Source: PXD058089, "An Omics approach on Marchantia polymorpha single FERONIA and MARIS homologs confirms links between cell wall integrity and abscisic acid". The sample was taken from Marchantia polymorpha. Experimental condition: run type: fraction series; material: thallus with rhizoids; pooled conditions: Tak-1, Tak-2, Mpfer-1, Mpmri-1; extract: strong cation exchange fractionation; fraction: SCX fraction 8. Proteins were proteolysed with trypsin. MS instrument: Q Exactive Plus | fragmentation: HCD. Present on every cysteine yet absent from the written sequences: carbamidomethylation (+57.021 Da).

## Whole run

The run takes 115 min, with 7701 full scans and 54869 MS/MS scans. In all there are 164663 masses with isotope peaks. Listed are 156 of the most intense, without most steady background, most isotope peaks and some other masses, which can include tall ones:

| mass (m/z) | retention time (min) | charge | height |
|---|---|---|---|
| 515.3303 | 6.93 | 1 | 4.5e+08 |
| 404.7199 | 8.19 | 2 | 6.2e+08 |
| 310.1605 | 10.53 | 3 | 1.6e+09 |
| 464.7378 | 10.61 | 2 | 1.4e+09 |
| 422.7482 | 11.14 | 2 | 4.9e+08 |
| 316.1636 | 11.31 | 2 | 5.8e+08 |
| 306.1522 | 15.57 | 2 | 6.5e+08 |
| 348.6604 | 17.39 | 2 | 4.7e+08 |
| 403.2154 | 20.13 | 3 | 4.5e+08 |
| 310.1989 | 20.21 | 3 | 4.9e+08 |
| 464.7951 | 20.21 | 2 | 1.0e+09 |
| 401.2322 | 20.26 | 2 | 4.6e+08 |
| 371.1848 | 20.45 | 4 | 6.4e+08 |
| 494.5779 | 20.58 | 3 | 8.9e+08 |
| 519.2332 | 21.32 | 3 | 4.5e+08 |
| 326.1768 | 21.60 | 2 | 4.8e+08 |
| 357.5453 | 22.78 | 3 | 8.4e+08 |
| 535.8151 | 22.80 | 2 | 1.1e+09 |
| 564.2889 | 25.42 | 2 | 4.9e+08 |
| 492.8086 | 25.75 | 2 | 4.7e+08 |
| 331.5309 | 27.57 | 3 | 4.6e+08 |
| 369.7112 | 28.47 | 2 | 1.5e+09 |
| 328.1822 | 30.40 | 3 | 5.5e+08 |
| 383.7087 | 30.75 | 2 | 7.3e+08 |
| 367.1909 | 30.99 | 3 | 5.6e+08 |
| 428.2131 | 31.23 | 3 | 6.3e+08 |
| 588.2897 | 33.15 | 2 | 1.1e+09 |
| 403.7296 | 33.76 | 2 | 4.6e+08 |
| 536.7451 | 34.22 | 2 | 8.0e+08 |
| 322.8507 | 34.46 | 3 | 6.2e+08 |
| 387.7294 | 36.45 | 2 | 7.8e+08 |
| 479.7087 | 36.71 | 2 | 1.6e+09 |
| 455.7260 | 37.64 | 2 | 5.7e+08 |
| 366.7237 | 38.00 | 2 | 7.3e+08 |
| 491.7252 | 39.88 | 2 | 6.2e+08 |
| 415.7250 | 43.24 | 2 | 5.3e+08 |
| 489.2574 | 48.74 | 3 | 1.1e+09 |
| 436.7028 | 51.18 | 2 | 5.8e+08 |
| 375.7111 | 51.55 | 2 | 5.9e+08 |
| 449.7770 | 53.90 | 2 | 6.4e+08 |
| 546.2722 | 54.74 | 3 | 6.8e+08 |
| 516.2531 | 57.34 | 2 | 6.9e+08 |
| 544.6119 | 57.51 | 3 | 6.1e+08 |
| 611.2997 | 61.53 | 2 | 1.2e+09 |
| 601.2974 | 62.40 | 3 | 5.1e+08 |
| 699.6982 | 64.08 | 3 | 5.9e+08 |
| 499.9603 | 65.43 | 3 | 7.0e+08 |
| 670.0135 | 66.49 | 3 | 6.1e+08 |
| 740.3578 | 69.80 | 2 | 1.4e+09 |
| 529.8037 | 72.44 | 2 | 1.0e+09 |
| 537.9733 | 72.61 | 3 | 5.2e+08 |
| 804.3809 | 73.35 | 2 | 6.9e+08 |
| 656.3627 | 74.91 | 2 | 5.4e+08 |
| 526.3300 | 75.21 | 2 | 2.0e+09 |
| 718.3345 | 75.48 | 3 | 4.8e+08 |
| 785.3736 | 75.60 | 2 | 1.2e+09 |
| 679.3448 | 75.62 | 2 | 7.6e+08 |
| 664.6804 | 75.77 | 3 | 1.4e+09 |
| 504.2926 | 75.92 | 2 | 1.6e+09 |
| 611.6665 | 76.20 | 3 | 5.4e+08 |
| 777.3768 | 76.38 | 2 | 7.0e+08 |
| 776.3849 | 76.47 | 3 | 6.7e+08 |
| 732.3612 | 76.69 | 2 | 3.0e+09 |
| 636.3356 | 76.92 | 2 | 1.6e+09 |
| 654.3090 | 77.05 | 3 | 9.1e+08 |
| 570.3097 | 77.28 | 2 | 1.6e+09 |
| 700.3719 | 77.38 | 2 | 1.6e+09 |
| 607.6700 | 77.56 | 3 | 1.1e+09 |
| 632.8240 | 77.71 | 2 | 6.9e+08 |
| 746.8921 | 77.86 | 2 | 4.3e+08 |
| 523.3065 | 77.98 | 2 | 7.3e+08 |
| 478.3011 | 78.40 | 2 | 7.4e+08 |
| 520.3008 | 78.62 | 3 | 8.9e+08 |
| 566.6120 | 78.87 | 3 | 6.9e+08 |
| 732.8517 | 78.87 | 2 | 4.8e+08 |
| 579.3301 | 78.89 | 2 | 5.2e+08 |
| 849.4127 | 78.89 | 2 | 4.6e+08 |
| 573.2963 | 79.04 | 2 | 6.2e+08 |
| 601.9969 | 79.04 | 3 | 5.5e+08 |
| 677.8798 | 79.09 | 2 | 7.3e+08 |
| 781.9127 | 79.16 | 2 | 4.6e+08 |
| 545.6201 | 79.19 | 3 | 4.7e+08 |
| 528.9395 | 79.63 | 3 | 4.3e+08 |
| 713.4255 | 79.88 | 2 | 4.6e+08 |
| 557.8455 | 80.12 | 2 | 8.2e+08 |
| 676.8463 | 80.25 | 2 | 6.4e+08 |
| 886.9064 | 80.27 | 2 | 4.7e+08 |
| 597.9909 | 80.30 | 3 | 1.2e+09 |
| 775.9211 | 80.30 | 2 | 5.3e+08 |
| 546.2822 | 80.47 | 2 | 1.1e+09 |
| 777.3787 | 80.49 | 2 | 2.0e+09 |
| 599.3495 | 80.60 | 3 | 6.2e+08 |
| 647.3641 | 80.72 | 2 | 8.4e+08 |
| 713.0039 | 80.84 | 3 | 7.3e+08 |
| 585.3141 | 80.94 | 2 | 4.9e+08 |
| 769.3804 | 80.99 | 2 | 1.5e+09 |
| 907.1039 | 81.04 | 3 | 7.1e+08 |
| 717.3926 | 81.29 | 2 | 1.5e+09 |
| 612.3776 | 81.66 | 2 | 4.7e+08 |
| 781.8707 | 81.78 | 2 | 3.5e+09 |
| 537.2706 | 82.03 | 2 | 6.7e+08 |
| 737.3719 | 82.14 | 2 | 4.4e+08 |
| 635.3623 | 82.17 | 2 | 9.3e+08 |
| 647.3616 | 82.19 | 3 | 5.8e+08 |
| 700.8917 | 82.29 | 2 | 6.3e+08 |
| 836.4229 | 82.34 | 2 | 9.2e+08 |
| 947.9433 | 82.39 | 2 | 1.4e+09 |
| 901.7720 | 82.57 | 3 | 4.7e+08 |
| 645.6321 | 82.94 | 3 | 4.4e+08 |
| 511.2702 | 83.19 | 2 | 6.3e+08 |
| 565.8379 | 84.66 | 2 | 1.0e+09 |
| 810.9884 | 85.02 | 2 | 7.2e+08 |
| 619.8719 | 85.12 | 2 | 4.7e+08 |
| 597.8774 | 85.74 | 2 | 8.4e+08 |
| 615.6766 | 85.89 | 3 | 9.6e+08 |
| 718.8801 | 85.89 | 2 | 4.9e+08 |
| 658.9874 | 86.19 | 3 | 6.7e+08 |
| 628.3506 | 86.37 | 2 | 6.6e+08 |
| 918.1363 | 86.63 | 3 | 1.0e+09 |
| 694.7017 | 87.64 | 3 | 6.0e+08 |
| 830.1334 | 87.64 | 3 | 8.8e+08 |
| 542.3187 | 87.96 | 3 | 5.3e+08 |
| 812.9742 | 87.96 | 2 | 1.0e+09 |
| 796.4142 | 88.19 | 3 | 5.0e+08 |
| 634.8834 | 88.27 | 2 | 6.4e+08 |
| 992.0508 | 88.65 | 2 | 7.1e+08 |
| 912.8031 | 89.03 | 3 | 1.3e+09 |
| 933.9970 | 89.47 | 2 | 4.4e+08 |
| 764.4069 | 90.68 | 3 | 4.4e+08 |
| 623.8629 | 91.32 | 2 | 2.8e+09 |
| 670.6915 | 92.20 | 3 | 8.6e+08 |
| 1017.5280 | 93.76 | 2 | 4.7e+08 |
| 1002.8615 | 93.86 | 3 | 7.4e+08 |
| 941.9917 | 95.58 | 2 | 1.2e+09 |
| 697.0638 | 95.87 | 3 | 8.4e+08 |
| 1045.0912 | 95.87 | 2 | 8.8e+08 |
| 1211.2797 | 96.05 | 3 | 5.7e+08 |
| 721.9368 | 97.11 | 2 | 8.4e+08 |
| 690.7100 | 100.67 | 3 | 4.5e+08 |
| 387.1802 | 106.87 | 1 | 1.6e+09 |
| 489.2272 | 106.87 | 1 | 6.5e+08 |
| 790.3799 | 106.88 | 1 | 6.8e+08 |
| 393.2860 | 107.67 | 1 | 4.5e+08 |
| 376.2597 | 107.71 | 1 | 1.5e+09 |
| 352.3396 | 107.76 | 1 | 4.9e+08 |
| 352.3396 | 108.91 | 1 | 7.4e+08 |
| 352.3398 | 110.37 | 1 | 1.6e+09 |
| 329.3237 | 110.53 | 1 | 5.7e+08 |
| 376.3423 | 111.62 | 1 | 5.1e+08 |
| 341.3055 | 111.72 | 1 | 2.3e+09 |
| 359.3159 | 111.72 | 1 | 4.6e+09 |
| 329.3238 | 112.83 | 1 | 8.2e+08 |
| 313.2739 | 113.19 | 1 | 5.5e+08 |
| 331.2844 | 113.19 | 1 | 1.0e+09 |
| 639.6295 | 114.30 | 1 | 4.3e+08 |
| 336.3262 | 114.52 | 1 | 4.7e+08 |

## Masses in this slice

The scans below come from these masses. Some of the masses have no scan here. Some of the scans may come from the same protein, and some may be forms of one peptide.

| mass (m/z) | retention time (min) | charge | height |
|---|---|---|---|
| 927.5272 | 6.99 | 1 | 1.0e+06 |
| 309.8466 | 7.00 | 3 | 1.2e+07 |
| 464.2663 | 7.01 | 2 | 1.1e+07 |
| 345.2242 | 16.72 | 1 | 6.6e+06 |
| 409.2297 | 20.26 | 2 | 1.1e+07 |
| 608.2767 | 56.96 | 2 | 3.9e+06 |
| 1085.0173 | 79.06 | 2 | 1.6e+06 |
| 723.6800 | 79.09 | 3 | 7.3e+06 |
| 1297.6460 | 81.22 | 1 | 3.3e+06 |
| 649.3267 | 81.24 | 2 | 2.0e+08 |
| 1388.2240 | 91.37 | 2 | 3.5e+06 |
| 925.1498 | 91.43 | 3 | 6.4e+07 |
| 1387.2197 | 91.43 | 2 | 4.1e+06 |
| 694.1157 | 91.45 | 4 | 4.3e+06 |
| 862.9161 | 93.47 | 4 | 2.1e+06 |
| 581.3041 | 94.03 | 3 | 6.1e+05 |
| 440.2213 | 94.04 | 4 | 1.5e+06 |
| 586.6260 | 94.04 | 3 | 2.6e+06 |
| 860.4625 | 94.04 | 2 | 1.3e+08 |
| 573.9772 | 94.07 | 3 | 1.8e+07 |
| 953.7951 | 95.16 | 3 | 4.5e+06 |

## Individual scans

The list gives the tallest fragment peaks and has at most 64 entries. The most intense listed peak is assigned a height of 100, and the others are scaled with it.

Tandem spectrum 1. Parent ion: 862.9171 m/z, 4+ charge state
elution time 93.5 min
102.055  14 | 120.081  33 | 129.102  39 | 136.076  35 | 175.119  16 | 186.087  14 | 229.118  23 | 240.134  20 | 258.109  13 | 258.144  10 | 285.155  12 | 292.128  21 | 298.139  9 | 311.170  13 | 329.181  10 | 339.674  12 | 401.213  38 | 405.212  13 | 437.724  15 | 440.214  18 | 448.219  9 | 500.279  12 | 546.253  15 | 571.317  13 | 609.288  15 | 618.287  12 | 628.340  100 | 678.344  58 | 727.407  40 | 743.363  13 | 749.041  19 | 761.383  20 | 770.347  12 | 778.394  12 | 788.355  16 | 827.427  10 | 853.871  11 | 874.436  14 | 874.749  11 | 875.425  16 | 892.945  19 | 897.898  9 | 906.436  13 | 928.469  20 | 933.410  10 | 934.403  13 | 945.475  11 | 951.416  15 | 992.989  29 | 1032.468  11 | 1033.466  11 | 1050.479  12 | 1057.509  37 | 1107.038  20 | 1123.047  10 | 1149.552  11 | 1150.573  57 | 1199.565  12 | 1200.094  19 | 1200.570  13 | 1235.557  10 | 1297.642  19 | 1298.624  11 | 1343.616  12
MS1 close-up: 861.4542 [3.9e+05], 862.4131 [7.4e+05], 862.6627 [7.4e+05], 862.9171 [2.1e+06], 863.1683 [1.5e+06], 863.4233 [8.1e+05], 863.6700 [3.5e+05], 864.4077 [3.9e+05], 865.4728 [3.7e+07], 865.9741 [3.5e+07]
Ion assignments: 678.344 (y_6); 339.674 (y_6++); 906.436 (y_8 +EV); 1150.573 (y_10 +PF); 1297.642 (y_11 +F); 827.427 (y_14++ +VEK); 892.945 (y_15++ +M); 928.469 (y_16++ +A); 992.989 (y_17++ +E); 1057.509 (y_18++ +E); 1107.038 (y_19++ +V); 1199.565 (y_21++ +GQ); 788.355 (b_6); 951.416 (b_7 +Y); 1050.479 (b_8 +V); 1235.557 (b_10 +GQ); 618.287 (b_10++); 897.898 (b_15++); 1149.552 (b_19++); 129.102 (y_1-H2O); 240.134 (b_2-NH3); 120.081 (b_2-H2O++); 770.347 (b_6-H2O); 933.410 (b_7-H2O); 934.403 (b_7-NH3); 1032.468 (b_8-H2O); 1033.466 (b_8-NH3); 609.288 (b_10-H2O++); 186.087 (internal GQ); 229.118 (internal VE); 258.144 (internal KE); 285.155 (internal VGQ); 298.139 (internal PAE); 405.212 (internal EKF); 448.219 (internal YVGQ); 102.055 (Imm-E); 136.076 (Imm-Y)
Candidates, best first: {"QKECLEYVGQVEEAMVEKFPFEVPAEYAK as its M+1 isotope": "good"}
Source protein: peptidylprolyl isomerase (AXG93_3818s1590, A0A176VH22)

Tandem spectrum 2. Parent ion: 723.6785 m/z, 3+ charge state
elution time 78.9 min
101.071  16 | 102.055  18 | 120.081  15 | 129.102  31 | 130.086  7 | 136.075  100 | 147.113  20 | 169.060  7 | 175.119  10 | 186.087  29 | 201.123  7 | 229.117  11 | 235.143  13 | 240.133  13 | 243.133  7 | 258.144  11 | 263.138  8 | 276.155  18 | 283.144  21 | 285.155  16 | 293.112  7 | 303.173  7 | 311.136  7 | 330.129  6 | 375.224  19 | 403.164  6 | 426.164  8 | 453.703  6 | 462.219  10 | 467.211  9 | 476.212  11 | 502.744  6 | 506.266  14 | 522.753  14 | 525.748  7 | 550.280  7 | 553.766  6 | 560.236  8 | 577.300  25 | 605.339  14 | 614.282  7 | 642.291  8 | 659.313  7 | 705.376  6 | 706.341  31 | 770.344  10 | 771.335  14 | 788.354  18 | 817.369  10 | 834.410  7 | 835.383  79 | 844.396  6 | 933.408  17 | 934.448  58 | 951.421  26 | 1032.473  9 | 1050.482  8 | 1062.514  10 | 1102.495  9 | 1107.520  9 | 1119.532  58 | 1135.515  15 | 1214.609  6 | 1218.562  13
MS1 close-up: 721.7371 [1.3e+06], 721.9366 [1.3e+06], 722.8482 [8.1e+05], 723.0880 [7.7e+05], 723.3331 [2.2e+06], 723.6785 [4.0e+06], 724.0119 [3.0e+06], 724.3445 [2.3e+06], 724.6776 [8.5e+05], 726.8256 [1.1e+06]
Ion assignments: 147.113 (y_1 +K); 276.155 (y_2 +E); 375.224 (y_3 +V); 506.266 (y_4 +M); 577.300 (y_5 +A); 706.341 (y_6 +E); 835.383 (y_7 +E); 934.448 (y_8 +V); 1062.514 (y_9 +Q); 1119.532 (y_10 +G); 659.313 (b_5); 788.354 (b_6 +E); 951.421 (b_7 +Y); 476.212 (b_7++); 1050.482 (b_8 +V); 525.748 (b_8++); 1107.520 (b_9 +G); 129.102 (y_1-H2O); 130.086 (y_1-NH3); 258.144 (y_2-H2O); 817.369 (y_7-H2O); 522.753 (y_9-H2O++); 1102.495 (y_10-NH3); 240.133 (b_2-NH3); 120.081 (b_2-H2O++); 642.291 (b_5-NH3); 770.344 (b_6-H2O); 771.335 (b_6-NH3); 933.408 (b_7-H2O); 467.211 (b_7-H2O++); 1032.473 (b_8-H2O); 101.071 (a_1); 186.087 (internal GQ); 201.123 (internal VE-CO); 229.117 (internal VE); 235.143 (internal YV-CO); 243.133 (internal LE); 263.138 (internal YV); 285.155 (internal VGQ); 293.112 (internal EY); 330.129 (internal EEA); 403.164 (internal ECL); 102.055 (Imm-E); 136.075 (Imm-Y)
Candidates, best first: {"QKECLEYVGQVEEAMVEK": "firm"}
Source protein: peptidylprolyl isomerase (AXG93_3818s1590, A0A176VH22)

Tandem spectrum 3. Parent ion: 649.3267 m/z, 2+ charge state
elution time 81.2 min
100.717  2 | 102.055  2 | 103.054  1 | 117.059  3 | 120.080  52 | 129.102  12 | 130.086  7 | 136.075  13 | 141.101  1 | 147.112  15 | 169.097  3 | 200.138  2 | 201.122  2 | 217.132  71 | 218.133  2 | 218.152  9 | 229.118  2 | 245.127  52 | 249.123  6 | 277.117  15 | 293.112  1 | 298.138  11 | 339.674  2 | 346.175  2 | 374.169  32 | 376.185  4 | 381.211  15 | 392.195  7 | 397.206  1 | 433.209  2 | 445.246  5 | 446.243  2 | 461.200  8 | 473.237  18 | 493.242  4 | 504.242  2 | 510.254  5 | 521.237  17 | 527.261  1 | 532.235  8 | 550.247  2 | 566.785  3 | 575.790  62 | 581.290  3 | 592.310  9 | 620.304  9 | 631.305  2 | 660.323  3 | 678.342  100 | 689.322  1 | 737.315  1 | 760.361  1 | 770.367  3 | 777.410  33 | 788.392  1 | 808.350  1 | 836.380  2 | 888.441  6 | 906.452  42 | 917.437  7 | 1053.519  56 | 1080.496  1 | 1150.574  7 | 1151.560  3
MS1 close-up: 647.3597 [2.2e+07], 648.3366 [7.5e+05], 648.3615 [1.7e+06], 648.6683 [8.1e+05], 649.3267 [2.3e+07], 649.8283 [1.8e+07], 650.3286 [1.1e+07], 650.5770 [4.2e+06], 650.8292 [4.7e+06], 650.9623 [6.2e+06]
Ion assignments: 147.112 (y_1 +K); 218.152 (y_2 +A); 381.211 (y_3 +Y); 510.254 (y_4 +E); 581.290 (y_5 +A); 678.342 (y_6 +P); 339.674 (y_6++); 777.410 (y_7 +V); 906.452 (y_8 +E); 1053.519 (y_9 +F); 527.261 (y_9++); 1150.574 (y_10 +P); 575.790 (y_10++); 245.127 (b_2 +FP); 392.195 (b_3 +F); 521.237 (b_4 +E); 620.304 (b_5 +V); 788.392 (b_7 +PA); 917.437 (b_8 +E); 1080.496 (b_9 +Y); 129.102 (y_1-H2O); 130.086 (y_1-NH3); 200.138 (y_2-H2O); 201.122 (y_2-NH3); 888.441 (y_8-H2O); 566.785 (y_10-H2O++); 217.132 (a_2); 493.242 (a_4); 592.310 (a_5); 141.101 (internal PA-CO); 169.097 (internal PA); 229.118 (internal EV); 249.123 (internal FE-CO); 277.117 (internal FE); 293.112 (internal EY); 298.138 (internal PAE); 374.169 (internal PFE); 376.185 (internal FEV); 397.206 (internal EVPA); 461.200 (internal PAEY); 473.237 (internal PFEV); 532.235 (internal PAEYA); 102.055 (Imm-E); 120.080 (Imm-F); 136.075 (Imm-Y)
Candidates, best first: {"FPFEVPAEYAK": "firm"}
Source protein: peptidylprolyl isomerase (AXG93_3818s1590, A0A176VH22)

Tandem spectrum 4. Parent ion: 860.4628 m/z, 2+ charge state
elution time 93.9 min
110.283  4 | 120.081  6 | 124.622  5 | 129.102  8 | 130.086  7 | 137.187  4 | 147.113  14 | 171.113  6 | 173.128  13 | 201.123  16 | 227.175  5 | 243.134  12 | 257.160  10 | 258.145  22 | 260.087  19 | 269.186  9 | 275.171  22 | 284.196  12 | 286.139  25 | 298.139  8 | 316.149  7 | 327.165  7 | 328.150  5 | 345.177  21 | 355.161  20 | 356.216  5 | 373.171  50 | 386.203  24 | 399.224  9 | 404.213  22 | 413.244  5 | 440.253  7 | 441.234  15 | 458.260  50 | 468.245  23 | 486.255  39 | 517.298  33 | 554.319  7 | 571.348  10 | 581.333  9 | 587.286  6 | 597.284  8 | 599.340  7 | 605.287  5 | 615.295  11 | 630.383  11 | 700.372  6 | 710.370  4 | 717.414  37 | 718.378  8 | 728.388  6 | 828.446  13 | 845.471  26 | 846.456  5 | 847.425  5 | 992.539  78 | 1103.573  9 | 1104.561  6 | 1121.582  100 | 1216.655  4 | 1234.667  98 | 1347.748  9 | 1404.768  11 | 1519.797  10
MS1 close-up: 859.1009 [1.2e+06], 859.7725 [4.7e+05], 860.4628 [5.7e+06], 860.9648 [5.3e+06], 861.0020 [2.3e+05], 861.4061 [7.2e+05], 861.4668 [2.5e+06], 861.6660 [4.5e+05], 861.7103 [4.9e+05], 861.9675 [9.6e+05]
Ion assignments: 147.113 (y_1 +K); 275.171 (y_2 +Q); 404.213 (y_3 +E); 517.298 (y_4 +L); 630.383 (y_5 +L); 717.414 (y_6 +S); 845.471 (y_7 +Q); 992.539 (y_8 +F); 1121.582 (y_9 +E); 1234.667 (y_10 +L); 1347.748 (y_11 +L); 1404.768 (y_12 +G); 1519.797 (y_13 +D); 201.123 (b_2 +LS); 316.149 (b_3 +D); 373.171 (b_4 +G); 486.255 (b_5 +L); 599.340 (b_6 +L); 728.388 (b_7 +E); 129.102 (y_1-H2O); 130.086 (y_1-NH3); 257.160 (y_2-H2O); 258.145 (y_2-NH3); 386.203 (y_3-H2O); 828.446 (y_7-NH3); 1103.573 (y_9-H2O); 1104.561 (y_9-NH3); 1216.655 (y_10-H2O); 298.139 (b_3-H2O); 355.161 (b_4-H2O); 468.245 (b_5-H2O); 581.333 (b_6-H2O); 710.370 (b_7-H2O); 173.128 (a_2); 345.177 (a_4); 458.260 (a_5); 571.348 (a_6); 171.113 (internal GL); 227.175 (internal LL); 243.134 (internal LE); 260.087 (internal SDG); 284.196 (internal GLL); 286.139 (internal DGL); 356.216 (internal LLE); 399.224 (internal DGLL); 120.081 (Imm-F)
Candidates, best first: {"LSDGLLEFQSLLEQK": "firm"}
Source protein: peptidylprolyl isomerase (AXG93_3818s1590, A0A176VH22)

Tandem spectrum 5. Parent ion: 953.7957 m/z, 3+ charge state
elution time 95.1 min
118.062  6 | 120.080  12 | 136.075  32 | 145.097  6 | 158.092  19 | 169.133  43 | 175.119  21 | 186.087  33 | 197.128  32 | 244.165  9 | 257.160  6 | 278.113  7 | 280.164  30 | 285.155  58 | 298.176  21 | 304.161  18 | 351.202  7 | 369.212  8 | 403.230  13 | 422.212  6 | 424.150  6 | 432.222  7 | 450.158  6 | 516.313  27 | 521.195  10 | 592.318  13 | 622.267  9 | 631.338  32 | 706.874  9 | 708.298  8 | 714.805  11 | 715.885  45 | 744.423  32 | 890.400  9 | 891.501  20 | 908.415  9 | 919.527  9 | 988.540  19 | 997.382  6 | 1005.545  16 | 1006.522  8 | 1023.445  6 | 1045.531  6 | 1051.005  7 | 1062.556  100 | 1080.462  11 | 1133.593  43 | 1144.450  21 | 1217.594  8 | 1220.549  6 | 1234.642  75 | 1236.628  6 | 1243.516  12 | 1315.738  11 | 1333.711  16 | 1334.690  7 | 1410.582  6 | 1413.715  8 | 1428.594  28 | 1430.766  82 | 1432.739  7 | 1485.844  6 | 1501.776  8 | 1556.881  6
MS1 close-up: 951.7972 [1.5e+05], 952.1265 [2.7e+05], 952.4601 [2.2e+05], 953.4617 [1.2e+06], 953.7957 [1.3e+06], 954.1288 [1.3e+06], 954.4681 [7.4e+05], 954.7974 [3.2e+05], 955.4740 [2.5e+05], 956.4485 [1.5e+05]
Ion assignments: 175.119 (y_1 +R); 304.161 (y_2 +E); 403.230 (y_3 +V); 516.313 (y_4 +L); 631.338 (y_5 +D); 744.423 (y_6 +I); 891.501 (y_7 +F); 1005.545 (y_8 +N); 1062.556 (y_9 +G); 1133.593 (y_10 +A); 1234.642 (y_11 +T); 1333.711 (y_12 +V); 1430.766 (y_13 +P); 715.885 (y_13++); 186.087 (b_2 +NA); 285.155 (b_3 +V); 432.222 (b_4 +F); 708.298 (b_6 +EM(+15.99)); 908.415 (b_8 +TV); 1023.445 (b_9 +D); 1080.462 (b_10 +G); 1243.516 (b_11 +Y); 1428.594 (b_13 +NA); 1045.531 (y_9-NH3); 706.874 (y_13-H2O++); 890.400 (b_8-H2O); 1410.582 (b_13-H2O); 158.092 (a_2); 257.160 (a_3); 169.133 (internal PV-CO); 197.128 (internal PV); 278.113 (internal YN); 280.164 (internal PVT-H2O); 298.176 (internal PVT); 369.212 (internal APVT); 424.150 (internal FEM(+15.99)); 450.158 (internal DGYN); 120.080 (Imm-F); 136.075 (Imm-Y)
Candidates, best first: {"NAVFEM(+15.99)TVDGYNAPVTAGNFIDLVER as its M+1 isotope": "firm"}
Source protein: peptidylprolyl isomerase (AXG93_3818s1590, A0A176VH22)

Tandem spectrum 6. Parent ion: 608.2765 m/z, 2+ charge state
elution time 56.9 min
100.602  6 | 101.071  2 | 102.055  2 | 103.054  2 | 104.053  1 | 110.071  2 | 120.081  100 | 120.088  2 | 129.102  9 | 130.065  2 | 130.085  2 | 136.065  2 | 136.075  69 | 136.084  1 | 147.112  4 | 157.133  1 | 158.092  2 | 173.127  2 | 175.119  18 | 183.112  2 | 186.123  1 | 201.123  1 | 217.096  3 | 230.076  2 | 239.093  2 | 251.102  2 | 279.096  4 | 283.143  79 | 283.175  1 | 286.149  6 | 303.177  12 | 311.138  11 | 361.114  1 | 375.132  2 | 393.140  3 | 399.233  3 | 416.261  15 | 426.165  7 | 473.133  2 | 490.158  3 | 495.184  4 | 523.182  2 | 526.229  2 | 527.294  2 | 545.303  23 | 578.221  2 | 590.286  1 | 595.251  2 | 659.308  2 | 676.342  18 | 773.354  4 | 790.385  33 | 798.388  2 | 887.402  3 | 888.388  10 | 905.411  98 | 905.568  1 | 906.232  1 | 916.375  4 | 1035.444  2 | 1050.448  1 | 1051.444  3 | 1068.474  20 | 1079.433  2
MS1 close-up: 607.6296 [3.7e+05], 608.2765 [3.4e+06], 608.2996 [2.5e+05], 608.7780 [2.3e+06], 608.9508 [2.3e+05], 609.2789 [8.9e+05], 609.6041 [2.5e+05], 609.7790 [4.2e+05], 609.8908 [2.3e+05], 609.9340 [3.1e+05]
Ion assignments: 175.119 (y_1 +R); 303.177 (y_2 +Q); 416.261 (y_3 +I); 545.303 (y_4 +E); 676.342 (y_5 +M); 790.385 (y_6 +N); 905.411 (y_7 +D); 1068.474 (y_8 +Y); 311.138 (b_2 +FY); 426.165 (b_3 +D); 158.092 (y_1-NH3); 286.149 (y_2-NH3); 399.233 (y_3-NH3); 527.294 (y_4-H2O); 773.354 (y_6-NH3); 887.402 (y_7-H2O); 888.388 (y_7-NH3); 1051.444 (y_8-NH3); 526.229 (y_8-NH3++); 523.182 (b_4-NH3); 283.143 (a_2); 230.076 (internal DN); 251.102 (internal YD-CO); 279.096 (internal YD); 361.114 (internal DNM); 375.132 (internal NME); 393.140 (internal YDN); 490.158 (internal DNME); 101.071 (Imm-Q); 102.055 (Imm-E); 104.053 (Imm-M); 120.081 (Imm-F); 136.075 (Imm-Y)
Candidates, best first: {"FYDNMEIQR": "firm"}
Source protein: peptidylprolyl isomerase (AXG93_3818s1590, A0A176VH22)

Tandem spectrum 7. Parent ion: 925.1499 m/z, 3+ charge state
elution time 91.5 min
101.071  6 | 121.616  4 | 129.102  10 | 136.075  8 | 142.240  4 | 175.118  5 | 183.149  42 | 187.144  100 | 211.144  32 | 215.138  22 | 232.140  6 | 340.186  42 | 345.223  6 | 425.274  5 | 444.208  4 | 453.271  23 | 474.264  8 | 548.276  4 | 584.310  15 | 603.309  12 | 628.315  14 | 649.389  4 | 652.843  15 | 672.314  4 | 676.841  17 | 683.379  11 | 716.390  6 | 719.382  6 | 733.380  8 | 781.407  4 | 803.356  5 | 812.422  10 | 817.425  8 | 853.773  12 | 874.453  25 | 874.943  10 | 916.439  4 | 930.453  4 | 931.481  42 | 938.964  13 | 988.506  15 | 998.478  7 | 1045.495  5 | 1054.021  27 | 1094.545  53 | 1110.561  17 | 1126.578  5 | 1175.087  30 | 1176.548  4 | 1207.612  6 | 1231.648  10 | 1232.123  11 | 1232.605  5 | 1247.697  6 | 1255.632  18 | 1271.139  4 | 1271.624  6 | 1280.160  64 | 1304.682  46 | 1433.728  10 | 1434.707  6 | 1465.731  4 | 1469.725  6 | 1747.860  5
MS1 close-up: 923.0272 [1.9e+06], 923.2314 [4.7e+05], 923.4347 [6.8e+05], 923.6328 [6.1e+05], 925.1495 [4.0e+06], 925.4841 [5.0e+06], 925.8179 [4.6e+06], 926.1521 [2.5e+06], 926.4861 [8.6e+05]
Ion assignments: 175.118 (y_1 +R); 232.140 (y_2 +G); 345.223 (y_3 +L); 474.264 (y_4 +E); 603.309 (y_5 +E); 716.390 (y_6 +L); 817.425 (y_7 +T); 874.453 (y_8 +G); 931.481 (y_9 +G); 1094.545 (y_10 +Y); 1207.612 (y_11 +I); 1304.682 (y_12 +P); 652.843 (y_12++); 1433.728 (y_13 +E); 781.407 (y_14++ +K); 1747.860 (y_16 +GE); 938.964 (y_17++ +E); 988.506 (y_18++ +V); 1054.021 (y_19++ +M); 1110.561 (y_20++ +I); 1175.087 (y_21++ +E); 1280.160 (y_23++ +PL); 853.773 (y_23+++); 215.138 (b_2 +TI); 425.274 (b_4 +PL); 930.453 (y_17-NH3++); 1045.495 (y_19-NH3++); 1271.139 (y_23-H2O++); 1271.624 (y_23-NH3++); 649.389 (b_6-H2O); 187.144 (a_2); 183.149 (internal IP-CO); 211.144 (internal IP); 340.186 (internal PLE); 444.208 (internal EGEK); 453.271 (internal IPLE); 584.310 (internal PLEIM); 683.379 (internal PLEIMV); 136.075 (Imm-Y)
Candidates, best first: {"TIPLEIMVEGEKEPIYGGTLEELGR": "firm"}
Source protein: peptidylprolyl isomerase (AXG93_3818s1590, A0A176VH22)

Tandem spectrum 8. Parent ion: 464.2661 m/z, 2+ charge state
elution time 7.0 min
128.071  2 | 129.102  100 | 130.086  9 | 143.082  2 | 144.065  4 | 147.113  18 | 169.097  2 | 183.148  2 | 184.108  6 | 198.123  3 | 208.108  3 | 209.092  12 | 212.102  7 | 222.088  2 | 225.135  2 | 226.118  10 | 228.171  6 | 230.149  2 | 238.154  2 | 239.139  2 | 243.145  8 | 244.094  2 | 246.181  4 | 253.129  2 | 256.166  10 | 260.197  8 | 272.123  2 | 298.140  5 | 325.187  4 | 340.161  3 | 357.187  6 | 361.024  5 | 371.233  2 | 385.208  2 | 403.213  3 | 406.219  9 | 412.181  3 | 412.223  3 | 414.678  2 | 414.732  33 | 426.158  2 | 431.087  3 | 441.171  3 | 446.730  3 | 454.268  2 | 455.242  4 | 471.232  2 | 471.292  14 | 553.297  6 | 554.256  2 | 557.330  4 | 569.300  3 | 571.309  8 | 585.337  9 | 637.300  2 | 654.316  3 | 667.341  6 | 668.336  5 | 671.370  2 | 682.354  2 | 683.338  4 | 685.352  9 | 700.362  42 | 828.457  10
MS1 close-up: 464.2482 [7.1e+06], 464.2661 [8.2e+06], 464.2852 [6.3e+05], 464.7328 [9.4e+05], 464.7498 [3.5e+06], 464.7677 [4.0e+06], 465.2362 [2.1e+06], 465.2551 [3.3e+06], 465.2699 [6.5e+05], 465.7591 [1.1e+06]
Ion assignments: 147.113 (y_1 +K); 260.197 (y_2 +L); 471.292 (y_4 +PN); 585.337 (y_5 +N); 700.362 (y_6 +D); 828.457 (y_7 +K); 414.732 (y_7++); 228.171 (b_2 +VK); 668.336 (b_6); 129.102 (y_1-H2O); 130.086 (y_1-NH3); 454.268 (y_4-NH3); 682.354 (y_6-H2O); 683.338 (y_6-NH3); 406.219 (y_7-NH3++); 325.187 (b_3-H2O); 441.171 (internal DNPN)
Candidates, best first: {"VKDNPNLK": "firm"}
Source protein: peptidylprolyl isomerase (AXG93_3818s1590, A0A176VH22)

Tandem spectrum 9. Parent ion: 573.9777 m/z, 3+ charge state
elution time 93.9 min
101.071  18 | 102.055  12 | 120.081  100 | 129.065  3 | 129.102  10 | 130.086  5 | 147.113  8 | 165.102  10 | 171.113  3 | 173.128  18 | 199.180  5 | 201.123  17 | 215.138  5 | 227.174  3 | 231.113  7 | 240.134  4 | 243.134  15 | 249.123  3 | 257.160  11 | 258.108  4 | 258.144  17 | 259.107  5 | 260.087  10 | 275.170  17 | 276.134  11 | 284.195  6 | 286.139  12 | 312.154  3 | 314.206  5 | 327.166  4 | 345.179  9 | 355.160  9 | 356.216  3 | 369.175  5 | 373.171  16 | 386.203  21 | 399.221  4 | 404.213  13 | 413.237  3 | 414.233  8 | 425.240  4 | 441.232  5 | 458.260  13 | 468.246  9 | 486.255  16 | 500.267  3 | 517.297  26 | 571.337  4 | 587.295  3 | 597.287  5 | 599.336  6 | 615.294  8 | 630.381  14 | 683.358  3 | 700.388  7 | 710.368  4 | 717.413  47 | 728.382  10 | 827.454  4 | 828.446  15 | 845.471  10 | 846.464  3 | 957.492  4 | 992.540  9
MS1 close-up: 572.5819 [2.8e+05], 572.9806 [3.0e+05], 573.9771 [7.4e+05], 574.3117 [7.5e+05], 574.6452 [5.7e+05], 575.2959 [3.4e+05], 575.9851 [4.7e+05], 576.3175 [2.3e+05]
Same neutral mass as scan 4, at another charge and at about the same time. The peaks in common include scan 4's y_1, y_2, y_3, y_4, y_5, y_6, y_7 and y_8.
Ion assignments: 147.113 (y_1 +K); 275.170 (y_2 +Q); 404.213 (y_3 +E); 517.297 (y_4 +L); 630.381 (y_5 +L); 717.413 (y_6 +S); 845.471 (y_7 +Q); 992.540 (y_8 +F); 201.123 (b_2 +LS); 373.171 (b_4 +DG); 486.255 (b_5 +L); 599.336 (b_6 +L); 728.382 (b_7 +E); 129.102 (y_1-H2O); 130.086 (y_1-NH3); 257.160 (y_2-H2O); 258.144 (y_2-NH3); 386.203 (y_3-H2O); 500.267 (y_4-NH3); 700.388 (y_6-NH3); 827.454 (y_7-H2O); 828.446 (y_7-NH3); 414.233 (y_7-H2O++); 355.160 (b_4-H2O); 468.246 (b_5-H2O); 710.368 (b_7-H2O); 173.128 (a_2); 345.179 (a_4); 458.260 (a_5); 171.113 (internal GL); 199.180 (internal LL-CO); 215.138 (internal LE-CO); 227.174 (internal LL); 243.134 (internal LE); 258.108 (internal EQ); 260.087 (internal SDG); 276.134 (internal FQ); 284.195 (internal GLL); 286.139 (internal DGL); 314.206 (internal SLL); 356.216 (internal LLE); 399.221 (internal DGLL); 413.237 (internal GLLE); 101.071 (Imm-Q); 102.055 (Imm-E); 120.081 (Imm-F)
Candidates, best first: {"LSDGLLEFQSLLEQK": "firm"}
Source protein: peptidylprolyl isomerase (AXG93_3818s1590, A0A176VH22)

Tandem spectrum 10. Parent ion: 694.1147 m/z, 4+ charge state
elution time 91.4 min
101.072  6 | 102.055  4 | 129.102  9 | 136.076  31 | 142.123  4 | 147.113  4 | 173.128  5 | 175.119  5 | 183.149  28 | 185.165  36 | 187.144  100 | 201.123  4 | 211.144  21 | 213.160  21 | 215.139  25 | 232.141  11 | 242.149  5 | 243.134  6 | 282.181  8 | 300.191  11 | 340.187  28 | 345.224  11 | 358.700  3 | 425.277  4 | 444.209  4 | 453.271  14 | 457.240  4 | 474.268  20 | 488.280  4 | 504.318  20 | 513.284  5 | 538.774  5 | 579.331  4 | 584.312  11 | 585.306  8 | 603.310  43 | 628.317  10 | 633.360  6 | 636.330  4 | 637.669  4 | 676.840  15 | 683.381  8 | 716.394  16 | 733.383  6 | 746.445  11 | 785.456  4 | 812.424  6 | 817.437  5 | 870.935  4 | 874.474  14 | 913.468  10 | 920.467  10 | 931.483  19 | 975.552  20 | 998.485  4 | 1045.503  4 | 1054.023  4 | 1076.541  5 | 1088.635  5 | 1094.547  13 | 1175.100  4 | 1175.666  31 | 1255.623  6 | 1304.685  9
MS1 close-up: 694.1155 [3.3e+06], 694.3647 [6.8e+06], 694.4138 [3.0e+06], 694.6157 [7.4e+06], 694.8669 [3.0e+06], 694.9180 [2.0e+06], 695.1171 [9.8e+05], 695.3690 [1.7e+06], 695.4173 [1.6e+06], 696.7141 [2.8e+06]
The same neutral mass as scan 7, at another charge and at about the same time. Shared peaks include that scan's y_4, y_5, y_6, y_7, y_9, y_10, y_12 and y_19++.
Ion assignments: 175.119 (y_1 +R); 232.141 (y_2 +G); 345.224 (y_3 +L); 474.268 (y_4 +E); 603.310 (y_5 +E); 716.394 (y_6 +L); 358.700 (y_6++); 817.437 (y_7 +T); 931.483 (y_9 +GG); 1094.547 (y_10 +Y); 1304.685 (y_12 +PI); 1054.023 (y_19++); 215.139 (b_2 +TI); 425.277 (b_4 +PL); 457.240 (y_4-NH3); 913.468 (y_9-H2O); 1076.541 (y_10-H2O); 538.774 (y_10-H2O++); 1045.503 (y_19-NH3++); 187.144 (a_2); 183.149 (internal IP-CO); 211.144 (internal IP); 243.134 (internal LE); 340.187 (internal PLE); 444.209 (internal EGEK); 453.271 (internal IPLE); 584.312 (internal PLEIM); 683.381 (internal PLEIMV); 102.055 (Imm-E); 136.076 (Imm-Y)
Candidates, best first: {"TIPLEIMVEGEKEPIYGGTLEELGR": "firm"}
Source protein: peptidylprolyl isomerase (AXG93_3818s1590, A0A176VH22)

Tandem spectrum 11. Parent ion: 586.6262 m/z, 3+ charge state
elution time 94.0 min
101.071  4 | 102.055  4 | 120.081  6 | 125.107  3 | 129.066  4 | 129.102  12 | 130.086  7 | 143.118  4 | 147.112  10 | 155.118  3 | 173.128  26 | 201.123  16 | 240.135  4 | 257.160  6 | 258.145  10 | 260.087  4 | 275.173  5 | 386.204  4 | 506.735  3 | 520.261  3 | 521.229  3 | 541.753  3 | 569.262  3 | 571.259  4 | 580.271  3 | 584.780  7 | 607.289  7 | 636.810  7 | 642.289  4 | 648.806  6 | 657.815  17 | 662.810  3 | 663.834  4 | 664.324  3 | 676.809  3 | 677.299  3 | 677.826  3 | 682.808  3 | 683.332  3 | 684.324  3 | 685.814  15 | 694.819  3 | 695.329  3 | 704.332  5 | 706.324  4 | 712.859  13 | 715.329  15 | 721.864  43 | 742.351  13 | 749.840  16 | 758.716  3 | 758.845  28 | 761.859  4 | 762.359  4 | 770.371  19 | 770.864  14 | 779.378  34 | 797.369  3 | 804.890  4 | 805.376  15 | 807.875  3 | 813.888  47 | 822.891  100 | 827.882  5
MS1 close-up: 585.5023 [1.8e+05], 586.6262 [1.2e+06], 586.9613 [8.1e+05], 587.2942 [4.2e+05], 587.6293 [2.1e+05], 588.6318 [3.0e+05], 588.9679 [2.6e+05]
Compared with scan 9, the neutral mass is about 37.95 Da heavier. Recurring here: that scan's b_2, y_1 and y_2.
Ion assignments: 147.112 (y_1 +K); 275.173 (y_2 +Q); 580.271 (y_9++); 636.810 (y_10++ +L); 721.864 (y_12++ +GL); 779.378 (y_13++ +D); 822.891 (y_14++ +S); 201.123 (b_2 +LS); 129.102 (y_1-H2O); 130.086 (y_1-NH3); 257.160 (y_2-H2O); 258.145 (y_2-NH3); 386.204 (y_3-H2O); 571.259 (y_9-H2O++); 712.859 (y_12-H2O++); 770.371 (y_13-H2O++); 770.864 (y_13-NH3++); 813.888 (y_14-H2O++); 173.128 (a_2); 260.087 (internal SDG); 101.071 (Imm-Q); 102.055 (Imm-E); 120.081 (Imm-F)
Candidates, best first: {"LSDGLLEFQSLLEQK with a calcium ion in place of two protons (+37.947 Da) (unlocalised)": "good"}
Source protein: peptidylprolyl isomerase (AXG93_3818s1590, A0A176VH22)

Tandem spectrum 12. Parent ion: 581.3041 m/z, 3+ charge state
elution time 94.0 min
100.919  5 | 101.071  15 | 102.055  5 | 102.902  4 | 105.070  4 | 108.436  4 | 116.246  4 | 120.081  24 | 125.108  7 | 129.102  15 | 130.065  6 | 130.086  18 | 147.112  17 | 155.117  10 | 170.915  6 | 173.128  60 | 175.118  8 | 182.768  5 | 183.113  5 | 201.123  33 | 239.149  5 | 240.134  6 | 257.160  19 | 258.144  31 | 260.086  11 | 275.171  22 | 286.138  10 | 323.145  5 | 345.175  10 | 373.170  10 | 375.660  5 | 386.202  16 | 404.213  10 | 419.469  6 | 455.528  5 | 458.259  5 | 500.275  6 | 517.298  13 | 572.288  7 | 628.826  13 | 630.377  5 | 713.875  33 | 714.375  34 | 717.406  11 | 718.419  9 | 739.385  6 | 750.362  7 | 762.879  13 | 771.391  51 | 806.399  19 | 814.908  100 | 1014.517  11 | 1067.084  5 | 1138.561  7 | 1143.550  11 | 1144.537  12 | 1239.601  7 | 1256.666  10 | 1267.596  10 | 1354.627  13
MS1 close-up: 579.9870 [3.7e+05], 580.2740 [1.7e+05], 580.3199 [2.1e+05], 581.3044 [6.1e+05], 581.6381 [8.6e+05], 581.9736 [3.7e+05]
Compared with scan 9, this peptide measures about 21.98 Da heavier. Recurring here: that scan's b_2, b_4, y_1, y_2, y_3, y_4, y_5 and y_6. Shifted by that mass: scan 9's b_7 to 750.362.
Ion assignments: 147.112 (y_1 +K); 275.171 (y_2 +Q); 404.213 (y_3 +E); 517.298 (y_4 +L); 630.377 (y_5 +L); 717.406 (y_6 +S); 1143.550 (y_9 +E(+21.98)FQ); 572.288 (y_9++); 628.826 (y_10++ +L); 713.875 (y_12++ +GL); 771.391 (y_13++ +D); 814.908 (y_14++ +S); 201.123 (b_2 +LS); 373.170 (b_4 +DG); 750.362 (b_7 +LLE(+21.98)); 129.102 (y_1-H2O); 130.086 (y_1-NH3); 257.160 (y_2-H2O); 258.144 (y_2-NH3); 386.202 (y_3-H2O); 500.275 (y_4-NH3); 762.879 (y_13-NH3++); 806.399 (y_14-NH3++); 183.113 (b_2-H2O); 173.128 (a_2); 345.175 (a_4); 260.086 (internal SDG); 286.138 (internal DGL); 101.071 (Imm-Q); 102.055 (Imm-E); 120.081 (Imm-F); 714.375 (y_12++ isotope)
Candidates, best first: {"LSDGLLEFQSLLEQK with a sodium ion in place of a proton (+21.982 Da) (unlocalised)": "good"}
Source protein: peptidylprolyl isomerase (AXG93_3818s1590, A0A176VH22)

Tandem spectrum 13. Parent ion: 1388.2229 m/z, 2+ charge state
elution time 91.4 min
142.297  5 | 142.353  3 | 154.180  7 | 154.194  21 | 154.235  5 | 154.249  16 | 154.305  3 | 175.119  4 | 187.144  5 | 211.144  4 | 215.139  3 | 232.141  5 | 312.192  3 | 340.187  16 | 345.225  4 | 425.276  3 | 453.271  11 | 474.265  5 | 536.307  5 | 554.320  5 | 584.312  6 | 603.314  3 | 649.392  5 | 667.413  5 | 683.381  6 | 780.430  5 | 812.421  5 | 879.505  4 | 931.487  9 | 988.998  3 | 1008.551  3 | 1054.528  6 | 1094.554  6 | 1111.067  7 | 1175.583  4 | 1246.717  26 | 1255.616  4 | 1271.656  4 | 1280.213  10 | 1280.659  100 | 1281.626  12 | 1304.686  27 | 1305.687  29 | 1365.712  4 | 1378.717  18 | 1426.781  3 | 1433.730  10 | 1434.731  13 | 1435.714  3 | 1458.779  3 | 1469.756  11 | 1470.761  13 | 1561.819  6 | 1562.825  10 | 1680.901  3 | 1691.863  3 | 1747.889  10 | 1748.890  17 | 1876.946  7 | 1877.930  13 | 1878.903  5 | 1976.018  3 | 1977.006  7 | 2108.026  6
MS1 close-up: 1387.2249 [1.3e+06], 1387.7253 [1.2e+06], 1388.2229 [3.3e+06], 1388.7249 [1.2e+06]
Ion assignments: 175.119 (y_1 +R); 232.141 (y_2 +G); 345.225 (y_3 +L); 474.265 (y_4 +E); 603.314 (y_5 +E); 931.487 (y_9); 1094.554 (y_10 +Y); 1304.686 (y_12 +PI); 1433.730 (y_13 +E); 1561.819 (y_14 +K); 1747.889 (y_16 +GE); 1876.946 (y_17 +E); 1976.018 (y_18 +V); 215.139 (b_2 +TI); 312.192 (b_3 +P); 425.276 (b_4 +L); 554.320 (b_5 +E); 1469.756 (b_13); 1271.656 (b_23++); 536.307 (b_5-H2O); 649.392 (b_6-H2O); 780.430 (b_7-H2O); 879.505 (b_8-H2O); 1008.551 (b_9-H2O); 187.144 (a_2); 1378.717 (prec-NH3++); 340.187 (internal PLE); 453.271 (internal IPLE); 584.312 (internal PLEIM); 683.381 (internal PLEIMV); 1305.687 (y_12 isotope); 1434.731 (y_13 isotope); 1470.761 (b_13 isotope); 1562.825 (y_14 isotope); 1748.890 (y_16 isotope); 1977.006 (y_18 isotope)
Candidates, best first: {"TIPLEIMVEGEKEPIYGGTLEELGR as its M+2 isotope": "firm"}
Source protein: peptidylprolyl isomerase (AXG93_3818s1590, A0A176VH22)

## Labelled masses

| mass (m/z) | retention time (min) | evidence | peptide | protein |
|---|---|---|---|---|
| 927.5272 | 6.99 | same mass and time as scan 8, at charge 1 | VKDNPNLK | peptidylprolyl isomerase (A0A176VH22) |
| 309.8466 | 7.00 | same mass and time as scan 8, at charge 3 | VKDNPNLK | peptidylprolyl isomerase (A0A176VH22) |
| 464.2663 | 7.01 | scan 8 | VKDNPNLK | peptidylprolyl isomerase (A0A176VH22) |
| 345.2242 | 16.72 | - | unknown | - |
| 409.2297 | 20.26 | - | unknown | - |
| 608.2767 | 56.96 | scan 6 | FYDNMEIQR | peptidylprolyl isomerase (A0A176VH22) |
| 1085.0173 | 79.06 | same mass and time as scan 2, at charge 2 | QKECLEYVGQVEEAMVEK | peptidylprolyl isomerase (A0A176VH22) |
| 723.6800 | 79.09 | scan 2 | QKECLEYVGQVEEAMVEK | peptidylprolyl isomerase (A0A176VH22) |
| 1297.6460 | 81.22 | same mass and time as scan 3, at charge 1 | FPFEVPAEYAK | peptidylprolyl isomerase (A0A176VH22) |
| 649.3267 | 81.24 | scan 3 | FPFEVPAEYAK | peptidylprolyl isomerase (A0A176VH22) |
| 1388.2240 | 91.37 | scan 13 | TIPLEIMVEGEKEPIYGGTLEELGR as its M+2 isotope | peptidylprolyl isomerase (A0A176VH22) |
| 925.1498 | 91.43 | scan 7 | TIPLEIMVEGEKEPIYGGTLEELGR | peptidylprolyl isomerase (A0A176VH22) |
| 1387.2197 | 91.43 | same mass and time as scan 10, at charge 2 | TIPLEIMVEGEKEPIYGGTLEELGR | peptidylprolyl isomerase (A0A176VH22) |
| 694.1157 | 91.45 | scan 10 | TIPLEIMVEGEKEPIYGGTLEELGR | peptidylprolyl isomerase (A0A176VH22) |
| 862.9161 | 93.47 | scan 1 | QKECLEYVGQVEEAMVEKFPFEVPAEYAK as its M+1 isotope | peptidylprolyl isomerase (A0A176VH22) |
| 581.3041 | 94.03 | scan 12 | LSDGLLEFQSLLEQK, carrying a sodium ion in place of a proton (+21.982 Da) at an undetermined site | peptidylprolyl isomerase (A0A176VH22) |
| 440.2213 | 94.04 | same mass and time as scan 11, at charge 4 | LSDGLLEFQSLLEQK, carrying a calcium ion in place of two protons (+37.947 Da) at an undetermined site | peptidylprolyl isomerase (A0A176VH22) |
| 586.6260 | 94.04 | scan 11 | LSDGLLEFQSLLEQK + a calcium ion in place of two protons (+37.947 Da) (site open) | peptidylprolyl isomerase (A0A176VH22) |
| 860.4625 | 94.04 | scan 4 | LSDGLLEFQSLLEQK | peptidylprolyl isomerase (A0A176VH22) |
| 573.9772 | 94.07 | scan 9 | LSDGLLEFQSLLEQK | peptidylprolyl isomerase (A0A176VH22) |
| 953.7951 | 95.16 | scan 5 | NAVFEM(+15.99)TVDGYNAPVTAGNFIDLVER as its M+1 isotope | peptidylprolyl isomerase (A0A176VH22) |

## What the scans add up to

- Scans 1, 2, 3, 4, 5, 6, 7, 8, 9, 10, 11, 12 and 13: 8 peptides of peptidylprolyl isomerase (AXG93_3818s1590, A0A176VH22). These scans cover residues 236-250, 259-287, 303-336, 338-346 and 374-398 of its 494 residues.